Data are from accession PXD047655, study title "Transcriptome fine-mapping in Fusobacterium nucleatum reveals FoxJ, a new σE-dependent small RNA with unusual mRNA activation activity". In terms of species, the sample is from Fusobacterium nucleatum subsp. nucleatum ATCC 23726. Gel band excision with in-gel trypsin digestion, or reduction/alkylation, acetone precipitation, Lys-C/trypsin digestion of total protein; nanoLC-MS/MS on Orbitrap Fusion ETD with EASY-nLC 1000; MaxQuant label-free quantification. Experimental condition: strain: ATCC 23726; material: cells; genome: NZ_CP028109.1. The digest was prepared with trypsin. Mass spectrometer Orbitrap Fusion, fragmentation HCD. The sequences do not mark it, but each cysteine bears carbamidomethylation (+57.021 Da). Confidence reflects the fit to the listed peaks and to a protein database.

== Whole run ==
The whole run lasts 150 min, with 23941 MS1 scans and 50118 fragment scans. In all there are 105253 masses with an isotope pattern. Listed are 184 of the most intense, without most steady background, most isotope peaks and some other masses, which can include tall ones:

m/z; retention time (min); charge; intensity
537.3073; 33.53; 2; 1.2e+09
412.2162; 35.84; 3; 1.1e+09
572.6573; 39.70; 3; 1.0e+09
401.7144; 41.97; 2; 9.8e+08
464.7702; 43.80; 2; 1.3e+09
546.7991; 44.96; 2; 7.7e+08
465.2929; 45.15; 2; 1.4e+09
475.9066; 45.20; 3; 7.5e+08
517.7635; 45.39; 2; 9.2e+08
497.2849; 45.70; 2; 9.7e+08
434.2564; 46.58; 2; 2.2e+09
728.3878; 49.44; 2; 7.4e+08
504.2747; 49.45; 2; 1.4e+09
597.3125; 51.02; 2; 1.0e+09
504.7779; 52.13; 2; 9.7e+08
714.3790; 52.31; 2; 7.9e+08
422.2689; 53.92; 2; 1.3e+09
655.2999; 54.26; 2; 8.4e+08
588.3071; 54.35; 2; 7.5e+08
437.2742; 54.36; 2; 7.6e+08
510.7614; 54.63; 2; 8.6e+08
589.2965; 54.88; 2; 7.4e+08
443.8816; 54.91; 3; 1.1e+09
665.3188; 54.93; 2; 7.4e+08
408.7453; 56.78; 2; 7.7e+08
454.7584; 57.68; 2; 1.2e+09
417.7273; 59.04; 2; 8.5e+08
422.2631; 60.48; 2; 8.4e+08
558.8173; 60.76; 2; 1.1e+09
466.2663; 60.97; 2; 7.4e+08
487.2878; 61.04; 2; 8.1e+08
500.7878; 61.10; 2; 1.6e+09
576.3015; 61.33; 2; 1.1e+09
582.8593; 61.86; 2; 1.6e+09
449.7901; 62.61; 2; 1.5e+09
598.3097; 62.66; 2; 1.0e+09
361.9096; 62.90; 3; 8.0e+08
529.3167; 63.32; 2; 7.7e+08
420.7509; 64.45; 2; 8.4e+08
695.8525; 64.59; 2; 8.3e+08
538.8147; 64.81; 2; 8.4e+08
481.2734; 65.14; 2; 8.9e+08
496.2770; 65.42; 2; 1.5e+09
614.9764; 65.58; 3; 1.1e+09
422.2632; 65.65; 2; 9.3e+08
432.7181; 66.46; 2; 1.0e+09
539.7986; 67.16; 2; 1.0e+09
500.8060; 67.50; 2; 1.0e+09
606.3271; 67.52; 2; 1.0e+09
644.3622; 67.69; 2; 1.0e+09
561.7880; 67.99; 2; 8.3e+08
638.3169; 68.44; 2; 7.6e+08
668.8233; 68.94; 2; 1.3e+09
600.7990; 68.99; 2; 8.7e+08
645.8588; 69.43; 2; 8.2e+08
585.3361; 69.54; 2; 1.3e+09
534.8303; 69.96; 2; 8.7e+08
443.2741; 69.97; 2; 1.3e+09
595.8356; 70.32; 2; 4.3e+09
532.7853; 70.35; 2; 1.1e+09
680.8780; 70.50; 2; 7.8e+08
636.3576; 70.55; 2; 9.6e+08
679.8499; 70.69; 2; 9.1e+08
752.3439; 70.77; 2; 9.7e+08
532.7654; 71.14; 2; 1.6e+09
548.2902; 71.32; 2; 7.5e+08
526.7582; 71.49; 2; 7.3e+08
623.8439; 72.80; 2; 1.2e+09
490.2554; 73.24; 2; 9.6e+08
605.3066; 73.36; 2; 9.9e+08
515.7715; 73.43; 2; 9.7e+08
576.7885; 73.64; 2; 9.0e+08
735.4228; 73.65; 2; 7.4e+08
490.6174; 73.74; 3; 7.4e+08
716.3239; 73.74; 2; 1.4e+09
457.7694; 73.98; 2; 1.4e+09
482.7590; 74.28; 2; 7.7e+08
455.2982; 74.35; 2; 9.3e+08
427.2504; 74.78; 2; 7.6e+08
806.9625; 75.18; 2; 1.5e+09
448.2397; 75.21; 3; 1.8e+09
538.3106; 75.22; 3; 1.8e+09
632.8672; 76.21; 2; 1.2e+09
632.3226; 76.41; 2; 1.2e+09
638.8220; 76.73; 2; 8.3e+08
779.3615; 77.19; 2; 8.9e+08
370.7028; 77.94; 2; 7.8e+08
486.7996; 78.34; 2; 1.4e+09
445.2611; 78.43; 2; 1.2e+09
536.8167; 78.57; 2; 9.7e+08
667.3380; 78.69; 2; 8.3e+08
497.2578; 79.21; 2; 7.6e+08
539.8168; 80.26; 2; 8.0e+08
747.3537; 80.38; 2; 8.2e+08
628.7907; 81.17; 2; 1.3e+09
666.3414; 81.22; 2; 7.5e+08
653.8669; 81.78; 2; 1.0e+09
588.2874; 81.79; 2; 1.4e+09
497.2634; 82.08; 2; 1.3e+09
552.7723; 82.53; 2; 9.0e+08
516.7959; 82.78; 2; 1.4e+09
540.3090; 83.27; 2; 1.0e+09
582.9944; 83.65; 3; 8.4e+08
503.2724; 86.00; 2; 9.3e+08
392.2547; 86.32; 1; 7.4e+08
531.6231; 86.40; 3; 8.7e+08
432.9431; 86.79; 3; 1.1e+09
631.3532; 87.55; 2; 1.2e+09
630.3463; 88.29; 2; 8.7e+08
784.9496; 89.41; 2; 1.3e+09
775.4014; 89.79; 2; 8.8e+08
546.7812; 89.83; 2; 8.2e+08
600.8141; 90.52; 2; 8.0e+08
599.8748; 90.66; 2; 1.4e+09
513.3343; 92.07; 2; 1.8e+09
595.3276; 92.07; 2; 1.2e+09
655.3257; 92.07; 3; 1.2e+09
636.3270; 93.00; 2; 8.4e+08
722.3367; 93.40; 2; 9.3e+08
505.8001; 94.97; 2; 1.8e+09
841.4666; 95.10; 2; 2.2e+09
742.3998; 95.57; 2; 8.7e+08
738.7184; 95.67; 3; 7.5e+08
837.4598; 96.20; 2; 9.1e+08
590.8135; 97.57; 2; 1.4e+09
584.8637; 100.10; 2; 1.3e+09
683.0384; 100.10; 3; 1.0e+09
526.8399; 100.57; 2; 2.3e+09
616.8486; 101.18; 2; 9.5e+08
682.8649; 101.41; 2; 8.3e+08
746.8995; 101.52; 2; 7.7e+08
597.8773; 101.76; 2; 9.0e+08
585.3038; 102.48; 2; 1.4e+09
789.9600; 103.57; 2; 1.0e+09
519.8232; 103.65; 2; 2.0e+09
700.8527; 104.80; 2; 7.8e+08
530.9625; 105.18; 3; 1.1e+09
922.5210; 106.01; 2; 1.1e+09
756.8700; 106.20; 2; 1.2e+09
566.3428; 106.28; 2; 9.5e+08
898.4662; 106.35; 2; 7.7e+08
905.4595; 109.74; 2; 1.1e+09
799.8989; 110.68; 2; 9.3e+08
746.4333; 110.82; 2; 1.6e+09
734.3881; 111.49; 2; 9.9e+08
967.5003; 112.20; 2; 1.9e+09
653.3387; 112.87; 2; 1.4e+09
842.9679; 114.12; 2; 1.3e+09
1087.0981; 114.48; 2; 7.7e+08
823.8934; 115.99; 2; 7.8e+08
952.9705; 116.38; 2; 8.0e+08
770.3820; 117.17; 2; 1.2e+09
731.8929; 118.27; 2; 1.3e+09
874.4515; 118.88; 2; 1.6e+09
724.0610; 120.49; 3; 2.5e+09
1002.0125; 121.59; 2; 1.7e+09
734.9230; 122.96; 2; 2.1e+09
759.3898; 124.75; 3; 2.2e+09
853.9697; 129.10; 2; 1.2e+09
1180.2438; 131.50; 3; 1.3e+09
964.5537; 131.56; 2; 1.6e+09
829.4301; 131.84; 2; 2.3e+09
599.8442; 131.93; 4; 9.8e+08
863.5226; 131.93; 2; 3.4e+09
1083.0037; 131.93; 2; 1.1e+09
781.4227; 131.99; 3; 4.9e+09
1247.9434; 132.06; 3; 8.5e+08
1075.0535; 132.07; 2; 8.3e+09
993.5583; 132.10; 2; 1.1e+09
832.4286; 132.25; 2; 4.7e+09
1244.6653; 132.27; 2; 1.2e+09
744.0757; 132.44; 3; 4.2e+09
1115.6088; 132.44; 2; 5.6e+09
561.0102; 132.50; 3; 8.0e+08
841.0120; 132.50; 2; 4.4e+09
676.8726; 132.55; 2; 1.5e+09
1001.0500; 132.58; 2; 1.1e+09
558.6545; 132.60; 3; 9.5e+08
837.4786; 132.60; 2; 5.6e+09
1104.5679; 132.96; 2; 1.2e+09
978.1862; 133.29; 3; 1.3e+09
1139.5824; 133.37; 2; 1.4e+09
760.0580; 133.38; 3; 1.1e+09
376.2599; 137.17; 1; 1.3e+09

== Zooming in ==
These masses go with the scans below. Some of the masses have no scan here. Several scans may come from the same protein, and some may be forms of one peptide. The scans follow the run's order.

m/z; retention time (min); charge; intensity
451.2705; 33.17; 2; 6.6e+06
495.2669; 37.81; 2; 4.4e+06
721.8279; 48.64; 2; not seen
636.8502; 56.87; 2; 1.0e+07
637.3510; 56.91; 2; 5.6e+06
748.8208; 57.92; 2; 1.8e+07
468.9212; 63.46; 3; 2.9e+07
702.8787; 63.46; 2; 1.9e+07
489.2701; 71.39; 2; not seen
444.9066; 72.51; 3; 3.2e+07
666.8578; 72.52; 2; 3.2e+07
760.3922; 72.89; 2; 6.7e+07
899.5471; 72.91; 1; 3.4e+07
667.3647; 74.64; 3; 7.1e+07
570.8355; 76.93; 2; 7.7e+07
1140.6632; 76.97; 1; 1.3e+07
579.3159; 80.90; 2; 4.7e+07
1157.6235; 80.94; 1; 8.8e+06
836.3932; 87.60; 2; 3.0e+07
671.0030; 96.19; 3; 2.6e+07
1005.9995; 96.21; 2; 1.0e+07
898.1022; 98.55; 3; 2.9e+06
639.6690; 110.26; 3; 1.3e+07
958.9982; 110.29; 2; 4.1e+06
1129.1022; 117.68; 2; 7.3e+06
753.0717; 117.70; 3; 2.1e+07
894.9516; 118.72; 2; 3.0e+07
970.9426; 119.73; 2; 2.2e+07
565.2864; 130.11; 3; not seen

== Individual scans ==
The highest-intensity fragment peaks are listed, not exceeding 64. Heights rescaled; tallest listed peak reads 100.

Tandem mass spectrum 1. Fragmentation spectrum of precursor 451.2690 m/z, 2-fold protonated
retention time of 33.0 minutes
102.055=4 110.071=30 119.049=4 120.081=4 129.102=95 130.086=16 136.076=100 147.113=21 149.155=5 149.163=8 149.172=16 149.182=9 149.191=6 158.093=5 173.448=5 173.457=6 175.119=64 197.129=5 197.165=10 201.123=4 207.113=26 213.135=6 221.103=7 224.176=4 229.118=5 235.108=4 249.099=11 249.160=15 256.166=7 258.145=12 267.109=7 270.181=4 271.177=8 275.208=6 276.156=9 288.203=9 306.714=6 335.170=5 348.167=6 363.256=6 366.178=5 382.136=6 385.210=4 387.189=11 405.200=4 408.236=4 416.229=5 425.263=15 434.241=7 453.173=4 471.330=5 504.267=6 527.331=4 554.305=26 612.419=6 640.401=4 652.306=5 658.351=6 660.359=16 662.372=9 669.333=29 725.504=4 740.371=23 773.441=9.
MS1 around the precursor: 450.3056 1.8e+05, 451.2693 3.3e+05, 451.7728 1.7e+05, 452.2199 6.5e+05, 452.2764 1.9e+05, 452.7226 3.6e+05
Annotation:
129.102,y1-H2O
147.113,y1
660.359,y6
130.086,y1-NH3
258.145,y2-H2O
387.189,y3-H2O
773.441,y7
276.156,y2
504.267,y4
405.200,y3
224.176,b2-H2O
102.055,immonium E
Best match: KIGVVEEK
Estimated probability: 0.90
Also possible: none close
From: ATP-dependent zinc metalloprotease FtsH (hflB, D5RDE4)

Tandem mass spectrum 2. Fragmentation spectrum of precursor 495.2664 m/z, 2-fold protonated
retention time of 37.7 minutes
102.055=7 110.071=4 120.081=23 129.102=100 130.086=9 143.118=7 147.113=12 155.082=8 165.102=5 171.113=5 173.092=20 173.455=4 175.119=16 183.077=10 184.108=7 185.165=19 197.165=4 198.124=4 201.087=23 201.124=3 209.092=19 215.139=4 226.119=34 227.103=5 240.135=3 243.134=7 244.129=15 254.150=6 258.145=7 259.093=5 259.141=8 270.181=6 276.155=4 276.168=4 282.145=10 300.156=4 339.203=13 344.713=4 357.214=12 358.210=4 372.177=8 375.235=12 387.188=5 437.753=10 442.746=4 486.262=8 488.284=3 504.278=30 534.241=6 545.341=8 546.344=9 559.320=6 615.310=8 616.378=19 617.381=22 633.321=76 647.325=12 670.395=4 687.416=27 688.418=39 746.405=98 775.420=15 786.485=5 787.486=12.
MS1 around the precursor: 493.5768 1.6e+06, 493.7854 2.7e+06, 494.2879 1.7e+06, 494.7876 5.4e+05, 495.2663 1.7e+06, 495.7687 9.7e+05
Annotation:
746.405,y6
633.321,y5
226.119,b2-H2O
504.278,y4
175.119,y1
244.129,b2
339.203,b3-H2O
357.214,b3
375.235,y3
437.753,y7^2+
372.177,internal LEE
259.141,y2-NH3
102.055,immonium E
227.103,b2-NH3
358.210,y3-NH3
276.168,y2
Best match: DKLEEVTR
Estimated probability: 0.99
Also possible: none close
From: ATP-dependent zinc metalloprotease FtsH (hflB, D5RDE4)
Probably mixed in: EAVAALREK (2+, m/z 493.78): y1 147.113, b2 201.087, y2 276.155, b3 300.156, y4 545.341, y5 616.378, y6 687.416, y7 786.485

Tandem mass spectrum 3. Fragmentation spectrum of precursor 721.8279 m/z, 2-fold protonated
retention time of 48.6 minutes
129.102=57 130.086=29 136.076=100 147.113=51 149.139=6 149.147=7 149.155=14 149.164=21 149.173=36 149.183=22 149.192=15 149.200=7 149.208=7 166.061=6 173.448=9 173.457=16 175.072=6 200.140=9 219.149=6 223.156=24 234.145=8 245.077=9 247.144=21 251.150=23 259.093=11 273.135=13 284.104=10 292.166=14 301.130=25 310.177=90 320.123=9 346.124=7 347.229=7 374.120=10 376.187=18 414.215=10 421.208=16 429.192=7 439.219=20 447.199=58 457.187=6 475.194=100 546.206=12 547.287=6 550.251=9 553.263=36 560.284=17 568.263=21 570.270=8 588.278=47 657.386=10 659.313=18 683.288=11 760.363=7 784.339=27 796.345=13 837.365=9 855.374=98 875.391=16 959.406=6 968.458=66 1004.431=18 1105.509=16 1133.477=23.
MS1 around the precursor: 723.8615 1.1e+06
Annotation:
136.076,immonium Y
475.194,b4
855.374,y7
310.177,y2
968.458,y8
447.199,a4
129.102,y1-H2O
147.113,y1
588.278,b5
553.263,y9^2+
130.086,y1-NH3
784.339,y6
301.130,internal YH
223.156,internal HI-CO
1133.477,b10
251.150,internal HI
568.263,y4
439.219,y3
1004.431,b9
659.313,b6
560.284,a5
1105.509,y9
421.208,y3-H2O
875.391,b8
292.166,y2-H2O
273.135,internal YH-CO
683.288,y5
259.093,internal EE
414.215,internal YHI
374.120,internal DEE
837.365,y7-H2O
245.077,internal DE
550.251,y4-H2O
320.123,b3-H2O
570.270,b5-H2O
429.192,b8-H2O^2+
760.363,b7
346.124,internal TDE
175.072,b2
457.187,b4-H2O
Best match: SSYHIATDEEYK
Estimated probability: 0.99
Also possible: none close
From: Phosphoribosyl-ATP pyrophosphohydrolase (HMPREF0397_0282, D5RAP7)

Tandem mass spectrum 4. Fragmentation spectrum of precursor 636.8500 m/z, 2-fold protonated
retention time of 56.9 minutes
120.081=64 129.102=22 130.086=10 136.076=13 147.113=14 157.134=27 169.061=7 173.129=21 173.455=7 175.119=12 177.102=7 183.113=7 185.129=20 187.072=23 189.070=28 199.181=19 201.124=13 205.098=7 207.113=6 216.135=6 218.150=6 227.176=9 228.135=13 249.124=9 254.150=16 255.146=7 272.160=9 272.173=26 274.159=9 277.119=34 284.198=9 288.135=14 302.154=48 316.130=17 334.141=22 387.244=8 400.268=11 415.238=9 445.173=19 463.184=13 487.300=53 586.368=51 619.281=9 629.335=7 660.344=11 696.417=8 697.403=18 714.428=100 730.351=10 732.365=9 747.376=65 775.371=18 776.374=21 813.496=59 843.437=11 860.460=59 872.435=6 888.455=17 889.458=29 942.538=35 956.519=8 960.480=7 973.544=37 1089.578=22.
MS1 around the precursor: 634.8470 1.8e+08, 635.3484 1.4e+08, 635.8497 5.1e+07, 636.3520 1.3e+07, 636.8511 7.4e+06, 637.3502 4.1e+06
Annotation:
157.134,a2
129.102,y1-H2O
185.129,b2
775.371,y6
888.455,y7
254.150,b3-H2O
147.113,y1
130.086,y1-NH3
272.160,b3
Best match: ALSILNENRDK
Estimated probability: 0.90
Also possible: none close
From: ATP-dependent zinc metalloprotease FtsH (hflB, D5RDE4)
Probably mixed in: MGILLSNNREK (2+, m/z 637.85): b2 189.070, b3 302.154, b4 415.238, y5 660.344, y6 747.376, b8 843.437, y7 860.460, y8 973.544

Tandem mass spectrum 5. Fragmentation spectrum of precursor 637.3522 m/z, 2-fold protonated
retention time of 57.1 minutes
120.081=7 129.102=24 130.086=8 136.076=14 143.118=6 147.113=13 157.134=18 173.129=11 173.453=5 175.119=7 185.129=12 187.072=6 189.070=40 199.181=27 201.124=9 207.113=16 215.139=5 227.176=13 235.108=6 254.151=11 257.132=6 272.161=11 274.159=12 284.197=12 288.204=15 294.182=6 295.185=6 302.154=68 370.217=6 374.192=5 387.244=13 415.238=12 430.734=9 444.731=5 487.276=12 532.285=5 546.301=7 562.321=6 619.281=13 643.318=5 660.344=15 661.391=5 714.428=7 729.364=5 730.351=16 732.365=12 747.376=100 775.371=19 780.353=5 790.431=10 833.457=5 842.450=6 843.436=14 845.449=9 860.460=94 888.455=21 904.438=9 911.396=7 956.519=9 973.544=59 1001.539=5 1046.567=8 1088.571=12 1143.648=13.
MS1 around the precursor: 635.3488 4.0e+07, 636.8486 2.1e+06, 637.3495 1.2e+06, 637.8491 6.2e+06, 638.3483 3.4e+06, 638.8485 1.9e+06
Annotation:
129.102,y1-H2O
888.455,y7
775.371,y6
157.134,a2
147.113,y1
185.129,b2
1088.571,y9
272.161,b3
254.151,b3-H2O
130.086,y1-NH3
532.285,y4
643.318,y5-H2O
1001.539,y8
444.731,y7^2+
Best match: ALSILNENRDK as its M+1 isotope
Estimated probability: 0.99
Also possible: none close
From: ATP-dependent zinc metalloprotease FtsH (hflB, D5RDE4)

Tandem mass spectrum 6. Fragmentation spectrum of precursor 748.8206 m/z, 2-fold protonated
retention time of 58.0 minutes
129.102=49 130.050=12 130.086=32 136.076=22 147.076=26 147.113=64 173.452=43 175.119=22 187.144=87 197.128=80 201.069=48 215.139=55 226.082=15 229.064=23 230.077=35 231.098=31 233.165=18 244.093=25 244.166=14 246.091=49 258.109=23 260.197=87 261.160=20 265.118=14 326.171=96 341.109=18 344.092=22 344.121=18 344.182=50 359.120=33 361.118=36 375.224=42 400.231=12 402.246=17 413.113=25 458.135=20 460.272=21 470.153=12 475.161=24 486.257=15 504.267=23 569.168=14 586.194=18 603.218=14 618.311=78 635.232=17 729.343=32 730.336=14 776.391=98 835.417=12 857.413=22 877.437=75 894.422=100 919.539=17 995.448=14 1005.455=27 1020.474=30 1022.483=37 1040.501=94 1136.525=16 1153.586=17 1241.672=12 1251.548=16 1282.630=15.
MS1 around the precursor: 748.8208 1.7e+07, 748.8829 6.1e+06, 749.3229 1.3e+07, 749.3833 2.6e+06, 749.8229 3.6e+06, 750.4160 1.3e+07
Annotation:
894.422,y7
260.197,y2
618.311,y5
147.113,y1
129.102,y1-H2O
246.091,b2
375.224,y3
1022.483,y8
361.118,b3
359.120,internal NED
130.086,y1-NH3
729.343,y6-H2O
1005.455,y8-NH3
475.161,b4
504.267,y4
229.064,b2-NH3
344.092,b3-NH3
458.135,b4-NH3
341.109,internal NED-H2O
344.121,internal NDN
586.194,b5-NH3
1136.525,y9
1251.548,y10
486.257,y4-H2O
603.218,b5
Best match: MNDNQFENEDLK
Estimated probability: 0.99
Also possible: none close
From: ATP-dependent zinc metalloprotease FtsH (hflB, D5RDE4)

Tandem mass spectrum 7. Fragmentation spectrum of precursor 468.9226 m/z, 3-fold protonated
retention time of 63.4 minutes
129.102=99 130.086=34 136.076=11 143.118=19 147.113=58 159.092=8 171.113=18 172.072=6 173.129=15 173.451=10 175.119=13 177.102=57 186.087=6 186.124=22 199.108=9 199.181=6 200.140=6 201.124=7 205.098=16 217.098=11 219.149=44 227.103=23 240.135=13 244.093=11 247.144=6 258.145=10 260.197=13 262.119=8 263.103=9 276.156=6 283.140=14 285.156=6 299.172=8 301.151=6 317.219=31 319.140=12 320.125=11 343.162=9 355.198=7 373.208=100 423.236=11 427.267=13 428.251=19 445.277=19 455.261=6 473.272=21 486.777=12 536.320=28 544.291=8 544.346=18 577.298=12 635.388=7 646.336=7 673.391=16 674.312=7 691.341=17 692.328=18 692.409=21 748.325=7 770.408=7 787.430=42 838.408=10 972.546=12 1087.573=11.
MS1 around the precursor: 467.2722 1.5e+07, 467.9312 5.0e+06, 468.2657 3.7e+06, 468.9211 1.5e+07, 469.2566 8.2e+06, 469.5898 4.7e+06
Annotation:
129.102,y1-H2O
147.113,y1
787.430,y7
130.086,y1-NH3
317.219,y3
143.118,a2
428.251,y4-NH3
445.277,y4
544.346,y5
171.113,b2
673.391,y6
427.267,y4-H2O
260.197,y2
486.777,y9^2+
972.546,y9
1087.573,y10
320.125,internal GFD
343.162,internal NEV
544.291,y10^2+
299.172,internal QGL
770.408,y7-NH3
646.336,y12^2+
285.156,internal VQG
301.151,b6-NH3^2+
Best match: LGFDGKNEVQGLK
Estimated probability: 0.99
Also possible: none close
From: ATP-dependent zinc metalloprotease FtsH (hflB, D5RDE4)

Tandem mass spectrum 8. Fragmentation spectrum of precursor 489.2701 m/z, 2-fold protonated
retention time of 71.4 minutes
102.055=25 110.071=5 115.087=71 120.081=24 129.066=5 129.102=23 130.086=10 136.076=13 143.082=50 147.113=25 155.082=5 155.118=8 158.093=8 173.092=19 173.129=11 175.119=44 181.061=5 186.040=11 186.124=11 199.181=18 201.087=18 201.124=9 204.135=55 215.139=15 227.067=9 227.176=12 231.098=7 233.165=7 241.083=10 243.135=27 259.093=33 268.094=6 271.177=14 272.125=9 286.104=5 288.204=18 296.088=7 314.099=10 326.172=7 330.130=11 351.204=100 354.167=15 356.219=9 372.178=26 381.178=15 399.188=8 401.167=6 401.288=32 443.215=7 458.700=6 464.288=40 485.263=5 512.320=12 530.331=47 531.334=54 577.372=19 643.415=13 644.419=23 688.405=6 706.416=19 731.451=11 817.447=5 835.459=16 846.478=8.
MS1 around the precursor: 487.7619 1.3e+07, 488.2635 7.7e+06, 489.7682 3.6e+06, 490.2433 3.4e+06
Annotation:
351.204,y3
115.087,a2
204.135,y2
143.082,b2
464.288,y4
372.178,internal EEI
102.055,immonium E
147.113,y1
120.081,immonium F
129.102,y1-H2O
577.372,y5
706.416,y6
835.459,y7
354.167,internal EEI-H2O
330.130,internal AEE
186.124,y2-H2O
130.086,y1-NH3
356.219,internal EII
272.125,b3
443.215,internal AEEI
401.167,b4
688.405,y6-H2O
817.447,y7-H2O
485.263,internal EEII
Best match: AAEEIIFGK
Estimated probability: 0.99
Also possible: none close
From: ATP-dependent zinc metalloprotease FtsH (hflB, D5RDE4)

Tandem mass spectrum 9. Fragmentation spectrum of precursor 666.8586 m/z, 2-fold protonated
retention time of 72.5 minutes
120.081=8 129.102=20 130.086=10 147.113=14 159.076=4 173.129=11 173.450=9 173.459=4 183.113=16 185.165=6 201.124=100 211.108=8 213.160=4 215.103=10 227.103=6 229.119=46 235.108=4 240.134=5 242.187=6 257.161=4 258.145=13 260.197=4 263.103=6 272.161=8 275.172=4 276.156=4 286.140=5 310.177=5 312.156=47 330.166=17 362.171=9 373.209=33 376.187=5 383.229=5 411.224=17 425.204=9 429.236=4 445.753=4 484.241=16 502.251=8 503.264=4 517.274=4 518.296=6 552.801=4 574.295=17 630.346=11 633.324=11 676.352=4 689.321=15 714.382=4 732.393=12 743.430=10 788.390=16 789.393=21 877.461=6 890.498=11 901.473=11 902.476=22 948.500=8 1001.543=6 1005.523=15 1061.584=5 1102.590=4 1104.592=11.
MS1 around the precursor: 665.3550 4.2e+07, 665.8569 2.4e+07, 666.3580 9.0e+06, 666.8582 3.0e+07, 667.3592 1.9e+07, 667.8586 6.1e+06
Annotation:
201.124,a2
229.119,b2
373.209,y3
129.102,y1-H2O
484.241,y4-H2O
1005.523,y8
147.113,y1
258.145,y2-H2O
630.346,y5
890.498,y7
1104.592,y9
743.430,y6
215.103,internal VD
130.086,y1-NH3
425.204,b4-H2O
362.171,internal VDF
211.108,b2-H2O
120.081,immonium F
502.251,y4
263.103,internal DF
227.103,internal EP
518.296,internal FLKE
242.187,internal LK
310.177,b3-H2O
376.187,internal DFL
235.108,internal DF-CO
445.753,y7^2+
503.264,y8^2+
552.801,y9^2+
276.156,y2
Best match: EVVDFLKEPEK
Estimated probability: 0.99
Also possible: none close
From: ATP-dependent zinc metalloprotease FtsH (hflB, D5RDE4)
Probably mixed in: DLTVIVDGGGQQK (2+, m/z 665.35): y2 275.172, b3 330.166, b4 429.236, y5 517.274, y6 574.295, y7 689.321, y8 788.390, y9 901.473

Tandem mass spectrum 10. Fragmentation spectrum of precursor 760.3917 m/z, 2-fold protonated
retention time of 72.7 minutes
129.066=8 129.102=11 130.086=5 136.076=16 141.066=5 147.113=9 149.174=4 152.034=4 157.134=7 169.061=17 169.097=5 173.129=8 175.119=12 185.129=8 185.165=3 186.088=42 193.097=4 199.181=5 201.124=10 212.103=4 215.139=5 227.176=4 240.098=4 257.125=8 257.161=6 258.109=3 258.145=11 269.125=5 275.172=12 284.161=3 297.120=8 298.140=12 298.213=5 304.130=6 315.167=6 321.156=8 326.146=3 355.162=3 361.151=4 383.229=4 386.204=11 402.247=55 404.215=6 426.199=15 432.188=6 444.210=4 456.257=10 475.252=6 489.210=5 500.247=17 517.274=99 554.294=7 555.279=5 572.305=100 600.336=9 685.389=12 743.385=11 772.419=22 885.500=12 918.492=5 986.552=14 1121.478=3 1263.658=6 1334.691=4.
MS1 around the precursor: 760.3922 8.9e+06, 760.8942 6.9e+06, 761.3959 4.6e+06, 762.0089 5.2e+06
Annotation:
572.305,y5
186.088,b2
772.419,y7
169.061,b2-NH3
136.076,immonium Y
426.199,internal PAEQ
986.552,y9
275.172,y2
885.500,y8
685.389,y6
298.140,internal PAE
258.145,y2-NH3
129.102,y1-H2O
386.204,y3-H2O
201.124,internal LS
147.113,y1
257.125,b3
297.120,b4-NH3
129.066,internal AG
173.129,internal LS-CO
554.294,y5-H2O
404.215,y3
475.252,y4
1263.658,y12
257.161,y2-H2O
555.279,y5-NH3
169.097,internal PA
215.139,internal TL
130.086,y1-NH3
240.098,b3-NH3
1334.691,y13
258.109,internal EQ
Best match: GQAGGYTLSLPAEQK
Estimated probability: 0.99
Also possible: none close
From: ATP-dependent zinc metalloprotease FtsH (hflB, D5RDE4)

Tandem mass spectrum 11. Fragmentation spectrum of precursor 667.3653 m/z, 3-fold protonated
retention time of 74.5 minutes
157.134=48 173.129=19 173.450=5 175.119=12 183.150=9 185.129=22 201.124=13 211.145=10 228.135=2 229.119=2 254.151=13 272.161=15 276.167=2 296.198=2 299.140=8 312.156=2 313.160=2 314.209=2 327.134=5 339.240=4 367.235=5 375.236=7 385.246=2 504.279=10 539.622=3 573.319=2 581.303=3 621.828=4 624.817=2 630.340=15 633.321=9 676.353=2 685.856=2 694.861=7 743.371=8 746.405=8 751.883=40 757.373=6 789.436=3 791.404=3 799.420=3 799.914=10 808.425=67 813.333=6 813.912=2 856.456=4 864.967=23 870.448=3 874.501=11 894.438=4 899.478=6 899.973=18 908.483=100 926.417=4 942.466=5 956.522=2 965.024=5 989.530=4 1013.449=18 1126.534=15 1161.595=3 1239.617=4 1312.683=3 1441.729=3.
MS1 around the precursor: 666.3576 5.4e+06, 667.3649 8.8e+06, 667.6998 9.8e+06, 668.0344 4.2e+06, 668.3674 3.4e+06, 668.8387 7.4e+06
Relative to scan 4, the neutral mass is about 727.39 Da heavier. Recurring here: that scan's b2 and b3. Moved by the same mass: scan 4's y1 to 874.501 (y7 here).
Annotation:
908.483,y15^2+
808.425,y13^2+
157.134,a2
751.883,y12^2+
864.967,y14^2+
185.129,b2
173.129,internal LS-CO
899.973,y15-NH3^2+
630.340,y10^2+
272.161,b3
201.124,internal LS
254.151,b3-H2O
175.119,y1
874.501,y7
799.914,y13-NH3^2+
504.279,y4
633.321,y5
746.405,y6
743.371,y12-NH3^2+
694.861,y11^2+
375.236,y3
899.478,y15-H2O^2+
367.235,b4-H2O
965.024,y16^2+
621.828,y10-NH3^2+
856.456,y14-NH3^2+
989.530,y8
799.420,y13-H2O^2+
228.135,internal LN
685.856,y11-H2O^2+
296.198,internal LSI-H2O
573.319,y9^2+
314.209,internal LSI
229.119,internal EV
385.246,b4
276.167,y2
Best match: ALSILNENRDKLEEVTR
Estimated probability: 0.99
Also possible: none close
From: ATP-dependent zinc metalloprotease FtsH (hflB, D5RDE4)

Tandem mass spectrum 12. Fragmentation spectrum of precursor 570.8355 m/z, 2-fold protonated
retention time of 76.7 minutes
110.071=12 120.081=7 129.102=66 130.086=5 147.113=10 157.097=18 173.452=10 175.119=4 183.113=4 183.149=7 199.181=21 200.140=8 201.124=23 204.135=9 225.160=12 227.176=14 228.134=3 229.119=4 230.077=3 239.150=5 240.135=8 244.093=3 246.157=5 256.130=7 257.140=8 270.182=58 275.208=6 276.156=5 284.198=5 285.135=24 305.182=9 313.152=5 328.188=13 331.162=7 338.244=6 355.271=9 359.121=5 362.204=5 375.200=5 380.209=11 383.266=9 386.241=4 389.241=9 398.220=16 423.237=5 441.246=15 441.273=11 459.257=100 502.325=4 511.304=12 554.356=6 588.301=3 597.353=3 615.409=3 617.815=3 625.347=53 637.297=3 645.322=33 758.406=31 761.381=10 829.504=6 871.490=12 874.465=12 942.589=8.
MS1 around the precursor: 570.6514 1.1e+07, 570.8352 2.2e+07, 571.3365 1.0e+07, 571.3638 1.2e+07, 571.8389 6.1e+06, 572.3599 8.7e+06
Annotation:
459.257,y5
129.102,a2
270.182,b3
645.322,y7
758.406,y8
199.181,internal LL-CO
157.097,b2
441.246,y5-H2O
227.176,internal LL
871.490,y9
147.113,y1
383.266,b4
305.182,y3
355.271,a4
204.135,y2
256.130,internal PGT
313.152,internal PGTG
130.086,y1-NH3
284.198,internal LLG
362.204,y4
588.301,y6
Best match: GVLLLGEPGTGK
Estimated probability: 0.99
Also possible: none close
From: ATP-dependent zinc metalloprotease FtsH (hflB, D5RDE4)

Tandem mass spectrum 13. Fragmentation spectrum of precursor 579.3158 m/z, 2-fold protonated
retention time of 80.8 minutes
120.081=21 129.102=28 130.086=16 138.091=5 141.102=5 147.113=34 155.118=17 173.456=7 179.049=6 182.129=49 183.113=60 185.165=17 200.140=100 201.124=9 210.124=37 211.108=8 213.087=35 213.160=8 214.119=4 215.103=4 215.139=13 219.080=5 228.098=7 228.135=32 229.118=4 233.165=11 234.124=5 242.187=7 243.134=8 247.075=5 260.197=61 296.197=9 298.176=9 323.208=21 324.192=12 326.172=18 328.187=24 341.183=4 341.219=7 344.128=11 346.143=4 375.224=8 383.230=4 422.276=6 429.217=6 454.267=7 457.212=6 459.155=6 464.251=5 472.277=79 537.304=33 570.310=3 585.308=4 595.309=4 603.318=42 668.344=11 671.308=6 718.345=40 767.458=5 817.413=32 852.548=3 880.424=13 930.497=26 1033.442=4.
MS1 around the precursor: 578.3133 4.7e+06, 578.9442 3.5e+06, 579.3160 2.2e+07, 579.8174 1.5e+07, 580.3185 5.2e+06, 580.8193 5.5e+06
Annotation:
200.140,a2
472.277,y4
260.197,y2
603.318,y5
718.345,y6
210.124,b2-H2O
213.087,internal PD
147.113,y1
537.304,b5-H2O
817.413,y7
228.135,b2
129.102,y1-H2O
930.497,y8
328.187,internal IVD
323.208,b3-H2O
326.172,internal PDI
185.165,internal VI-CO
130.086,y1-NH3
880.424,b8-H2O
324.192,b3-NH3
668.344,b6-H2O
344.128,internal DMP
201.124,internal DI-CO
211.108,b2-NH3
213.160,internal VI
375.224,y3
341.219,b3
242.187,y2-H2O
454.267,y4-H2O
457.212,internal MPDI
459.155,internal DMPD
422.276,b4-H2O
247.075,internal DM
219.080,internal DM-CO
229.118,internal DI
585.308,y5-H2O
215.103,internal VD
346.143,internal VDM
570.310,prec-H2O^2+
Best match: QVIVDMPDIK
Estimated probability: 0.99
Also possible: none close
From: ATP-dependent zinc metalloprotease FtsH (hflB, D5RDE4)

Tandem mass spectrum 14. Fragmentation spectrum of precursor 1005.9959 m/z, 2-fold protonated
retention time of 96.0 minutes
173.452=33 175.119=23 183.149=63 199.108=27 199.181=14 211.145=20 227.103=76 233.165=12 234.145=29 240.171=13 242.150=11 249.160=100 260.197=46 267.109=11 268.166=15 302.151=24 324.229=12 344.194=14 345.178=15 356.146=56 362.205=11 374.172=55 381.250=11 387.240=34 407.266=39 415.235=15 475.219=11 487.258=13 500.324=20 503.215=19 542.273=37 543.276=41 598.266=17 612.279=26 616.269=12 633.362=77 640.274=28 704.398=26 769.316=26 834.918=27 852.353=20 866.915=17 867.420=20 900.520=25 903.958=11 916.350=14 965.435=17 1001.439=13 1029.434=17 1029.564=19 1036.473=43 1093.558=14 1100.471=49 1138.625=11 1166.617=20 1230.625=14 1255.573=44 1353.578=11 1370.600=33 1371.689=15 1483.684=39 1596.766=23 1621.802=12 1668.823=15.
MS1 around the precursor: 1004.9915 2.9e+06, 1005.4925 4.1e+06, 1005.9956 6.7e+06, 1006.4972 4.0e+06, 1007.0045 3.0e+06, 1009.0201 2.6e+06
Annotation:
1255.573,y11
1483.684,y13
387.240,a4
1370.600,y12
234.145,y2
302.151,b3
1596.766,y14
1371.689,b13
415.235,b4
345.178,y3-NH3
344.194,y3-H2O
903.958,y16^2+
1353.578,y12-NH3
362.205,y3
Best match: FGPILLDGTREGDMFQSK
Estimated probability: 0.90
Also possible: none close
From: ATP-dependent zinc metalloprotease FtsH (hflB, D5RDE4)
Probably mixed in: YIPEEFHEM[+15.9949]LAPEFLK (2+, m/z 1004.99): y2 260.197, y3 407.266, y5 633.362, y6 704.398, y9 1093.558, y10 1230.625

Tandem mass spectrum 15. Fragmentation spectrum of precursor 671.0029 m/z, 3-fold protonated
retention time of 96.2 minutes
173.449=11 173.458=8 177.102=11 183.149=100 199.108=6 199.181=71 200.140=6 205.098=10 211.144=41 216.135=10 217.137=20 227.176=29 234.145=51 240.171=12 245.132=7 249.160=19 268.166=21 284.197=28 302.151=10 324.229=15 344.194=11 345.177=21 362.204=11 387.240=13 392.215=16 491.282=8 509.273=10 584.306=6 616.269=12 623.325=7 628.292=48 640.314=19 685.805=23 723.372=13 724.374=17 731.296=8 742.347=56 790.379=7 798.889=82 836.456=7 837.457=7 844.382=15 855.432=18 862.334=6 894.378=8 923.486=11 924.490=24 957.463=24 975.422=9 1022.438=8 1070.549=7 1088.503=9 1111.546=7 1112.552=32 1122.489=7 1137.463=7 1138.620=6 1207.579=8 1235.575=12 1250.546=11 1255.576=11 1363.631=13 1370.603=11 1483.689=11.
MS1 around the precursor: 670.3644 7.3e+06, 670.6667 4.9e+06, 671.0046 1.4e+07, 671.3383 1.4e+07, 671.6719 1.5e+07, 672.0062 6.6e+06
The same neutral mass as scan 14, at another charge and at about the same time. Shared peaks include that scan's b3, y2, y3, y11, y12 and y13.
Annotation:
798.889,y14^2+
742.347,y13^2+
234.145,y2
628.292,y11^2+
685.805,y12^2+
268.166,internal GPI
345.177,y3-NH3
640.314,y5
855.432,y15^2+
324.229,internal PIL
1255.576,y11
362.204,y3
1370.603,y12
177.102,a2
344.194,y3-H2O
1483.689,y13
205.098,b2
216.135,y2-H2O
509.273,y4
302.151,b3
790.379,y14-NH3^2+
Best match: FGPILLDGTREGDMFQSK
Estimated probability: 0.99
Also possible: none close
From: ATP-dependent zinc metalloprotease FtsH (hflB, D5RDE4)

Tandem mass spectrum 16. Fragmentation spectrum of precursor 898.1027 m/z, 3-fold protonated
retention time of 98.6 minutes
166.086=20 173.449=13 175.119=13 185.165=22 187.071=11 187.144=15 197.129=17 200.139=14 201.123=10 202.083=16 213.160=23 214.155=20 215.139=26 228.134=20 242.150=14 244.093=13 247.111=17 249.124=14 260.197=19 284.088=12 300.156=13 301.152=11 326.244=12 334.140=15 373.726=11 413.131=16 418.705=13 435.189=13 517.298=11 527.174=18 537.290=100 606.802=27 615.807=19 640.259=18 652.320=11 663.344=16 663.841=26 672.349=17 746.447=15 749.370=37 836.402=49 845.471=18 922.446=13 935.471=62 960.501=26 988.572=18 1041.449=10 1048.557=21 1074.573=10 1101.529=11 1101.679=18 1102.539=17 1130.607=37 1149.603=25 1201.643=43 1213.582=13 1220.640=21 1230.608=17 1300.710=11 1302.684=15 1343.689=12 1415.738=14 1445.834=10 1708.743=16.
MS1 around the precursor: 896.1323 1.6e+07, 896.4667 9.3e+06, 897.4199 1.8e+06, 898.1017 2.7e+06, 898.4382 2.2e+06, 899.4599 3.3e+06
Annotation:
537.290,y9^2+
1201.643,y11
1130.607,y10
960.501,y8
228.134,internal VAG
260.197,y2
527.174,b5-H2O
640.259,b6-H2O
845.471,y7
413.131,b4-H2O
334.140,internal FAD
1415.738,y13
242.150,internal AGI
435.189,internal TFAD
284.088,b3-H2O
1300.710,y12
517.298,y4
301.152,internal SNV
1041.449,b10-H2O
1074.573,y20^2+
Best match: EN[+0.9840]GENISNVTFADVAGIDEAKQELK
Estimated probability: 0.85
Also possible: none close
From: ATP-dependent zinc metalloprotease FtsH (hflB, D5RDE4)

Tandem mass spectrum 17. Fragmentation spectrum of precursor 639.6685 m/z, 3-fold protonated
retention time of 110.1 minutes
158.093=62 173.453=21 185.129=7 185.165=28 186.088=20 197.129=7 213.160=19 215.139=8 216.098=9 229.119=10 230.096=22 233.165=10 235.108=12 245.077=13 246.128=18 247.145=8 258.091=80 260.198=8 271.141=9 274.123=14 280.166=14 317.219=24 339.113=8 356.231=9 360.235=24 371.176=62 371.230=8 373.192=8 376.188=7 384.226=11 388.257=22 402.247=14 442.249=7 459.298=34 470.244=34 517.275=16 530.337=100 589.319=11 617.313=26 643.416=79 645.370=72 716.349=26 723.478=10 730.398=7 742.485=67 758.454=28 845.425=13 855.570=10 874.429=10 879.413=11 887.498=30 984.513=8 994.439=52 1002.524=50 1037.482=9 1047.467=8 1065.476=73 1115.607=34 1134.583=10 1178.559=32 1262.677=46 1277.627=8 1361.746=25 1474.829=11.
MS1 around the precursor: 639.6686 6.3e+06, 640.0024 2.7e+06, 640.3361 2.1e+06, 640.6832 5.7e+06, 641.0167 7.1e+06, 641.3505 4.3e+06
Annotation:
530.337,y5
645.370,y6
371.176,internal PCI
158.093,a2
1002.524,y9
1262.677,y11
470.244,internal PCIV
1115.607,y10
887.498,y8
758.454,y7
617.313,internal PCIVF
1361.746,y12
360.235,y3
186.088,b2
1474.829,y13
373.192,internal CIV
984.513,y9-H2O
730.398,internal PCIVFI
376.188,internal FID
Best match: NAPCIVFIDEIDAVGRK
Estimated probability: 0.99
Also possible: none close
From: ATP-dependent zinc metalloprotease FtsH (hflB, D5RDE4)

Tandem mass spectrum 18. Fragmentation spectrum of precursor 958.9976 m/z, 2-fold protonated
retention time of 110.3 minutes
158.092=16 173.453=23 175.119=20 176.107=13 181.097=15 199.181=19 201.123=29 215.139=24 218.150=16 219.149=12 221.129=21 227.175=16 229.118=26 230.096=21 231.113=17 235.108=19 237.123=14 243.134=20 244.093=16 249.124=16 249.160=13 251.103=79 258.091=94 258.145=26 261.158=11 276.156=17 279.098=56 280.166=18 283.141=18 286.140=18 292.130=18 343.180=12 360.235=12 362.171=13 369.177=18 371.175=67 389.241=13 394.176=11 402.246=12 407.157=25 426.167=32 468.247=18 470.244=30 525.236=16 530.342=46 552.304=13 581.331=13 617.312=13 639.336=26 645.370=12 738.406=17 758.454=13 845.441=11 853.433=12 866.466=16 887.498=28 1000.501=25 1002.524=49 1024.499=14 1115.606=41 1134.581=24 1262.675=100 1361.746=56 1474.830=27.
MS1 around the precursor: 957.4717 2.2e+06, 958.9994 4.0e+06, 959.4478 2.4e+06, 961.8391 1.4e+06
The same neutral mass as scan 17, in a different charge state and at about the same time. Recurring here: that scan's y6, y7, y8, y9, y10, y11, y12 and y13.
Annotation:
1262.675,y11
371.175,internal PCI
1361.746,y12
1002.524,y9
530.342,y5
1115.606,y10
470.244,internal PCIV
887.498,y8
1474.830,y13
283.141,b3
286.140,internal DAV
158.092,a2
866.466,y15^2+
758.454,y7
617.312,internal PCIVF
645.370,y6
360.235,y3
Best match: NAPCIVFIDEIDAVGRK
Estimated probability: 0.99
Also possible: none close
From: ATP-dependent zinc metalloprotease FtsH (hflB, D5RDE4)
Probably mixed in: FTYQDYVFDVSYIEK (2+, m/z 958.95): b2 249.124, y2 276.156, y3 389.241, y4 552.304, y5 639.336, y6 738.406, y7 853.433, y8 1000.501

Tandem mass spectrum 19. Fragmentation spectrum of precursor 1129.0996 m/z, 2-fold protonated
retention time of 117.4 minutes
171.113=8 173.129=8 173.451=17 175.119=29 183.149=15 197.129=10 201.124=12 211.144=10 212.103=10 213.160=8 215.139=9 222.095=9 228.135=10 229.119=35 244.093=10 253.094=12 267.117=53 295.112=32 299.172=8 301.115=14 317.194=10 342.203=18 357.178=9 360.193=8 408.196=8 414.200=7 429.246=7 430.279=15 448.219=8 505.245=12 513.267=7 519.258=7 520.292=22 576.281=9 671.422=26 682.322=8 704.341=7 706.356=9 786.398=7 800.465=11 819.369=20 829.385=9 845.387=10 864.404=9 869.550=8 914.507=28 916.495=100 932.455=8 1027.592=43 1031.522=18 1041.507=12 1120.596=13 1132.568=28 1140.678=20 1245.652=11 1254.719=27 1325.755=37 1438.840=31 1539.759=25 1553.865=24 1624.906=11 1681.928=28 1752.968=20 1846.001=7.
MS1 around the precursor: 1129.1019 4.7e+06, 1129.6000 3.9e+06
Annotation:
1027.592,y10
1325.755,y13
229.119,internal DL
1438.840,y14
175.119,y1
1681.928,y17
914.507,y9
1254.719,y12
671.422,y7
1553.865,y15
819.369,b9
1140.678,y11
1752.968,y18
430.279,y4
301.115,internal NEG
1120.596,prec-NH3^2+
201.124,internal DL-CO
505.245,b5
1624.906,y16
800.465,y8
317.194,y3
244.093,internal NE
228.135,internal NI
357.178,b4-NH3
576.281,b6
299.172,b3-H2O
932.455,b10
704.341,b8
414.200,internal DLAN
Best match: KTSGMAGADLANILNEGAILAAR
Estimated probability: 0.98
Also possible: none close
From: ATP-dependent zinc metalloprotease FtsH (hflB, D5RDE4)

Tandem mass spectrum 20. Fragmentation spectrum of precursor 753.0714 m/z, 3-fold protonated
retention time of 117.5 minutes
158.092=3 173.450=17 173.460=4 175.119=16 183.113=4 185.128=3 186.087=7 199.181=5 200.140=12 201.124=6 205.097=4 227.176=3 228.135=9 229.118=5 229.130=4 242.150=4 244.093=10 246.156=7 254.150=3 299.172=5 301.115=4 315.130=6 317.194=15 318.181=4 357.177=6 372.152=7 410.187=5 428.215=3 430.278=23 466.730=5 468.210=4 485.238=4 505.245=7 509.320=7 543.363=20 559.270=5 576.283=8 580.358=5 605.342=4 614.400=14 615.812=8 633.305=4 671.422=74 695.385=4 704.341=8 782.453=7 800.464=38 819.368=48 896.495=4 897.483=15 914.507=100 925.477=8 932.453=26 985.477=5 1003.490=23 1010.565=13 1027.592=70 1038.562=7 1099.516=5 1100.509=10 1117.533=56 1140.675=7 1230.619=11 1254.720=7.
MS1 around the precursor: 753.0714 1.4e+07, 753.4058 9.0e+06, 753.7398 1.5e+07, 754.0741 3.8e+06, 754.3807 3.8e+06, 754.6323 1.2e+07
The same neutral mass as scan 19, in a different charge state and at about the same time. Shared peaks include that scan's y3, y4, y7, y8, y9, y10, y11 and y12.
Annotation:
914.507,y9
671.422,y7
1027.592,y10
1117.533,b12
819.368,b9
800.464,y8
932.453,b10
1003.490,b11
430.278,y4
543.363,y5
175.119,y1
897.483,y9-NH3
317.194,y3
614.400,y6
1010.565,y10-NH3
200.140,internal NI-CO
1230.619,b13
1100.509,b12-NH3
244.093,internal NE
228.135,internal NI
576.283,b6
704.341,b8
615.812,b13^2+
186.087,internal AN
1254.720,y12
246.156,y2
782.453,y8-H2O
1140.675,y11
505.245,b5
372.152,internal NEGA
201.124,internal DL-CO
357.177,b4-NH3
315.130,internal AGAD
299.172,b3-H2O
559.270,b12^2+
410.187,b9^2+
466.730,b10^2+
199.181,internal IL-CO
229.118,internal DL
1099.516,b12-H2O
985.477,b11-H2O
633.305,b7
896.495,y9-H2O
301.115,internal NEG
242.150,internal GAI
229.130,y2-NH3
227.176,internal IL
185.128,internal LA
158.092,y1-NH3
Best match: KTSGMAGADLANILNEGAILAAR
Estimated probability: 0.95
Also possible: none close
From: ATP-dependent zinc metalloprotease FtsH (hflB, D5RDE4)

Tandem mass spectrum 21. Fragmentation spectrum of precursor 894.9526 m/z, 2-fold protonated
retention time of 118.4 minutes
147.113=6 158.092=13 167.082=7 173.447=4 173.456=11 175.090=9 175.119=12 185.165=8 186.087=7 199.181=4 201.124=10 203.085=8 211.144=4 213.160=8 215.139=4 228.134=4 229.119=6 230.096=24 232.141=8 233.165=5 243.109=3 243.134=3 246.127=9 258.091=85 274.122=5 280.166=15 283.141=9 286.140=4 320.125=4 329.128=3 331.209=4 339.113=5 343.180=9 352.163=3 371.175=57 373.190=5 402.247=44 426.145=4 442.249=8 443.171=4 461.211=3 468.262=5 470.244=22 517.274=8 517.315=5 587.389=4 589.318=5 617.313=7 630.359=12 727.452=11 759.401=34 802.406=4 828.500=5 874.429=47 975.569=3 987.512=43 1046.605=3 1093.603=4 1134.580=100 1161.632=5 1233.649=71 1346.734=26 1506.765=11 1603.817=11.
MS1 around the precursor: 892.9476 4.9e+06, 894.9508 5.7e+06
Relative to scan 18, the neutral mass is about 128.09 Da lighter. Shared peaks include that scan's b3. Moved by the same mass: that scan's y3 to 232.141 (y2 here), y5 to 402.247 (y4 here), y6 to 517.274 (y5 here), y7 to 630.359 (y6 here), y8 to 759.401 (y7 here).
Annotation:
1134.580,y10
258.091,internal PC
1233.649,y11
371.175,internal PCI
874.429,y8
402.247,y4
987.512,y9
759.401,y7
1346.734,y12
230.096,internal PC-CO
470.244,internal PCIV
158.092,a2
175.119,y1
630.359,y6
1603.817,y14
1506.765,y13
201.124,internal ID-CO
283.141,b3
246.127,internal CI-CO
232.141,y2
517.274,y5
213.160,internal IV
185.165,internal IV-CO
617.313,internal PCIVF
186.087,b2
229.119,internal ID
274.122,internal CI
373.190,internal CIV
215.139,internal EI-CO
443.171,b4
286.140,internal DAV
426.145,b4-NH3
331.209,y3
228.134,internal AVG
243.134,internal EI
329.128,internal APC
Best match: NAPCIVFIDEIDAVGR
Estimated probability: 0.99
Also possible: none close
From: ATP-dependent zinc metalloprotease FtsH (hflB, D5RDE4)

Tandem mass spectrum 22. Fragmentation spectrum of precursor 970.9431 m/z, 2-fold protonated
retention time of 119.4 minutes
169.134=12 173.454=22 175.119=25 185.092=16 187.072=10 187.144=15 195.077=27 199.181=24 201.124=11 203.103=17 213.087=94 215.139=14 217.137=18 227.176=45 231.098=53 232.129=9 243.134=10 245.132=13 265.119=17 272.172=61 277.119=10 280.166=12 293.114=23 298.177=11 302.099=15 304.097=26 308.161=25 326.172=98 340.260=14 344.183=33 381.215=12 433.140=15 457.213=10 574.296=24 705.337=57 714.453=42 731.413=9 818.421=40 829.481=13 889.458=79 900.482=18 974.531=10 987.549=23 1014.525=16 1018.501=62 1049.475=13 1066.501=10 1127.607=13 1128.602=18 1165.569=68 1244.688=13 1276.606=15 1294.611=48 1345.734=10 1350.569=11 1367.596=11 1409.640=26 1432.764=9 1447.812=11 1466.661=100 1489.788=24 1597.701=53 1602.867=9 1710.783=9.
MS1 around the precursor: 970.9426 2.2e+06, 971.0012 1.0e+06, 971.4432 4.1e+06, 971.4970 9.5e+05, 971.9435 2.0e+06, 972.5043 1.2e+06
Annotation:
1466.661,y13
326.172,b3-H2O
213.087,b2-H2O
889.458,y8
1165.569,y10
1018.501,y9
705.337,y6
231.098,b2
1597.701,y14
1294.611,y11
818.421,y7
344.183,b3
1409.640,y12
304.097,internal MGD
574.296,y5
217.137,internal IM-CO
203.103,a2
302.099,internal GDE
187.144,internal TI-CO
433.140,internal MGDE
1276.606,y11-H2O
215.139,internal TI
245.132,internal IM
1367.596,b12
457.213,b4-H2O
187.072,internal GE
277.119,internal EF
232.129,y2
1710.783,y15
Best match: ETIMGDEFEAIMRGENV
Estimated probability: 0.99
Also possible: none close
From: ATP-dependent zinc metalloprotease FtsH (hflB, D5RDE4)

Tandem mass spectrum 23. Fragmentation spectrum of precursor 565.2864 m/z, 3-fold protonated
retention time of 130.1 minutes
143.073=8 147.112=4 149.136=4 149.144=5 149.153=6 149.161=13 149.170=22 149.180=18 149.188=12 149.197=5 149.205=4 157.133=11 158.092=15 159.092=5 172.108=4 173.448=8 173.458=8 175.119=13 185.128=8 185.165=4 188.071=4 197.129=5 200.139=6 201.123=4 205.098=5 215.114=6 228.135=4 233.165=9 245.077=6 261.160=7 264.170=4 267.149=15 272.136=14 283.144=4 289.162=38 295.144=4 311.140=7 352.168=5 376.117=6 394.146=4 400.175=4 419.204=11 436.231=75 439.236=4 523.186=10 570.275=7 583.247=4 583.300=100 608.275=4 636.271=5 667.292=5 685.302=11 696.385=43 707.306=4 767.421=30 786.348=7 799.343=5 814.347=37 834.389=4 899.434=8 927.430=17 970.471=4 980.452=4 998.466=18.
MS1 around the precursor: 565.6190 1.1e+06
Annotation:
583.300,y5
436.231,y4
696.385,y6
289.162,y3
814.347,b6
767.421,y7
998.466,b8
927.430,b7
158.092,y1-NH3
267.149,internal FF-CO
272.136,y3-NH3
175.119,y1
685.302,b5
157.133,internal IA-CO
419.204,y4-NH3
523.186,internal FMDE
233.165,internal IF-CO
899.434,a7
185.128,internal IA
261.160,internal IF
570.275,b4
311.140,internal YF
786.348,a6
245.077,internal DE
215.114,y2-NH3
376.117,internal MDE
205.098,internal FG
352.168,internal FFG
667.292,b5-H2O
439.236,b3
264.170,a2
283.144,internal YF-CO
980.452,b8-H2O
394.146,internal FMD
970.471,a8
295.144,internal FF
Best match: KYFMDEIAIFFGGR
Estimated probability: 0.99
Also possible: none close
From: ATP-dependent zinc metalloprotease FtsH (hflB, D5RDE4)

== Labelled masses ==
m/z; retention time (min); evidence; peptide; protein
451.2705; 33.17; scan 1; KIGVVEEK; hflB
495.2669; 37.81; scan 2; DKLEEVTR; hflB
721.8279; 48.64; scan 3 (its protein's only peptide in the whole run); SSYHIATDEEYK; Phosphoribosyl-ATP pyrophosphohydrolase (D5RAP7) (rests on one peptide)
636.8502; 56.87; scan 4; ALSILNENRDK; hflB
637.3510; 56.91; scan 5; ALSILNENRDK as its M+1 isotope; hflB
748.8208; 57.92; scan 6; MNDNQFENEDLK; hflB
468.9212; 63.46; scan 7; LGFDGKNEVQGLK; hflB
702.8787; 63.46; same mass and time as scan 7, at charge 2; LGFDGKNEVQGLK; hflB
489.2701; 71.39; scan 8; AAEEIIFGK; hflB
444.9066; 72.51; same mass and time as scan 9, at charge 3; EVVDFLKEPEK; hflB
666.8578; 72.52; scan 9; EVVDFLKEPEK; hflB
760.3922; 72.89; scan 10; GQAGGYTLSLPAEQK; hflB
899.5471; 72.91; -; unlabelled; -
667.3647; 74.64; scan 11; ALSILNENRDKLEEVTR; hflB
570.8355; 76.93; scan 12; GVLLLGEPGTGK; hflB
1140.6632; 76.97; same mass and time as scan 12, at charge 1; GVLLLGEPGTGK; hflB
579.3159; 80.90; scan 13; QVIVDMPDIK; hflB
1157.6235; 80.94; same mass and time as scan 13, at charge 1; QVIVDMPDIK; hflB
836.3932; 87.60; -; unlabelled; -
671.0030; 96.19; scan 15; FGPILLDGTREGDMFQSK; hflB
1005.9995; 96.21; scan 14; FGPILLDGTREGDMFQSK; hflB
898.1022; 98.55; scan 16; EN[+0.9840]GENISNVTFADVAGIDEAKQELK; hflB
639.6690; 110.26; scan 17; NAPCIVFIDEIDAVGRK; hflB
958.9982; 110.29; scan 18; NAPCIVFIDEIDAVGRK; hflB
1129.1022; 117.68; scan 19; KTSGMAGADLANILNEGAILAAR; hflB
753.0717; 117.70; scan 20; KTSGMAGADLANILNEGAILAAR; hflB
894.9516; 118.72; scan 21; NAPCIVFIDEIDAVGR; hflB
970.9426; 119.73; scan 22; ETIMGDEFEAIMRGENV; hflB
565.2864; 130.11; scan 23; KYFMDEIAIFFGGR; hflB

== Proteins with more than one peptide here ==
- Scans 1, 2, 4, 5, 6, 7, 8, 9, 10, 11, 12, 13, 14, 15, 16, 17, 18, 19, 20, 21, 22 and 23: 18 peptides of ATP-dependent zinc metalloprotease FtsH (hflB, D5RDE4). These scans cover residues 1-12, 136-143, 169-181, 261-296, 307-318, 363-379, 436-445, 472-494, 560-574, 580-602, 633-650, 675-691 and 697-713 of its 713 residues.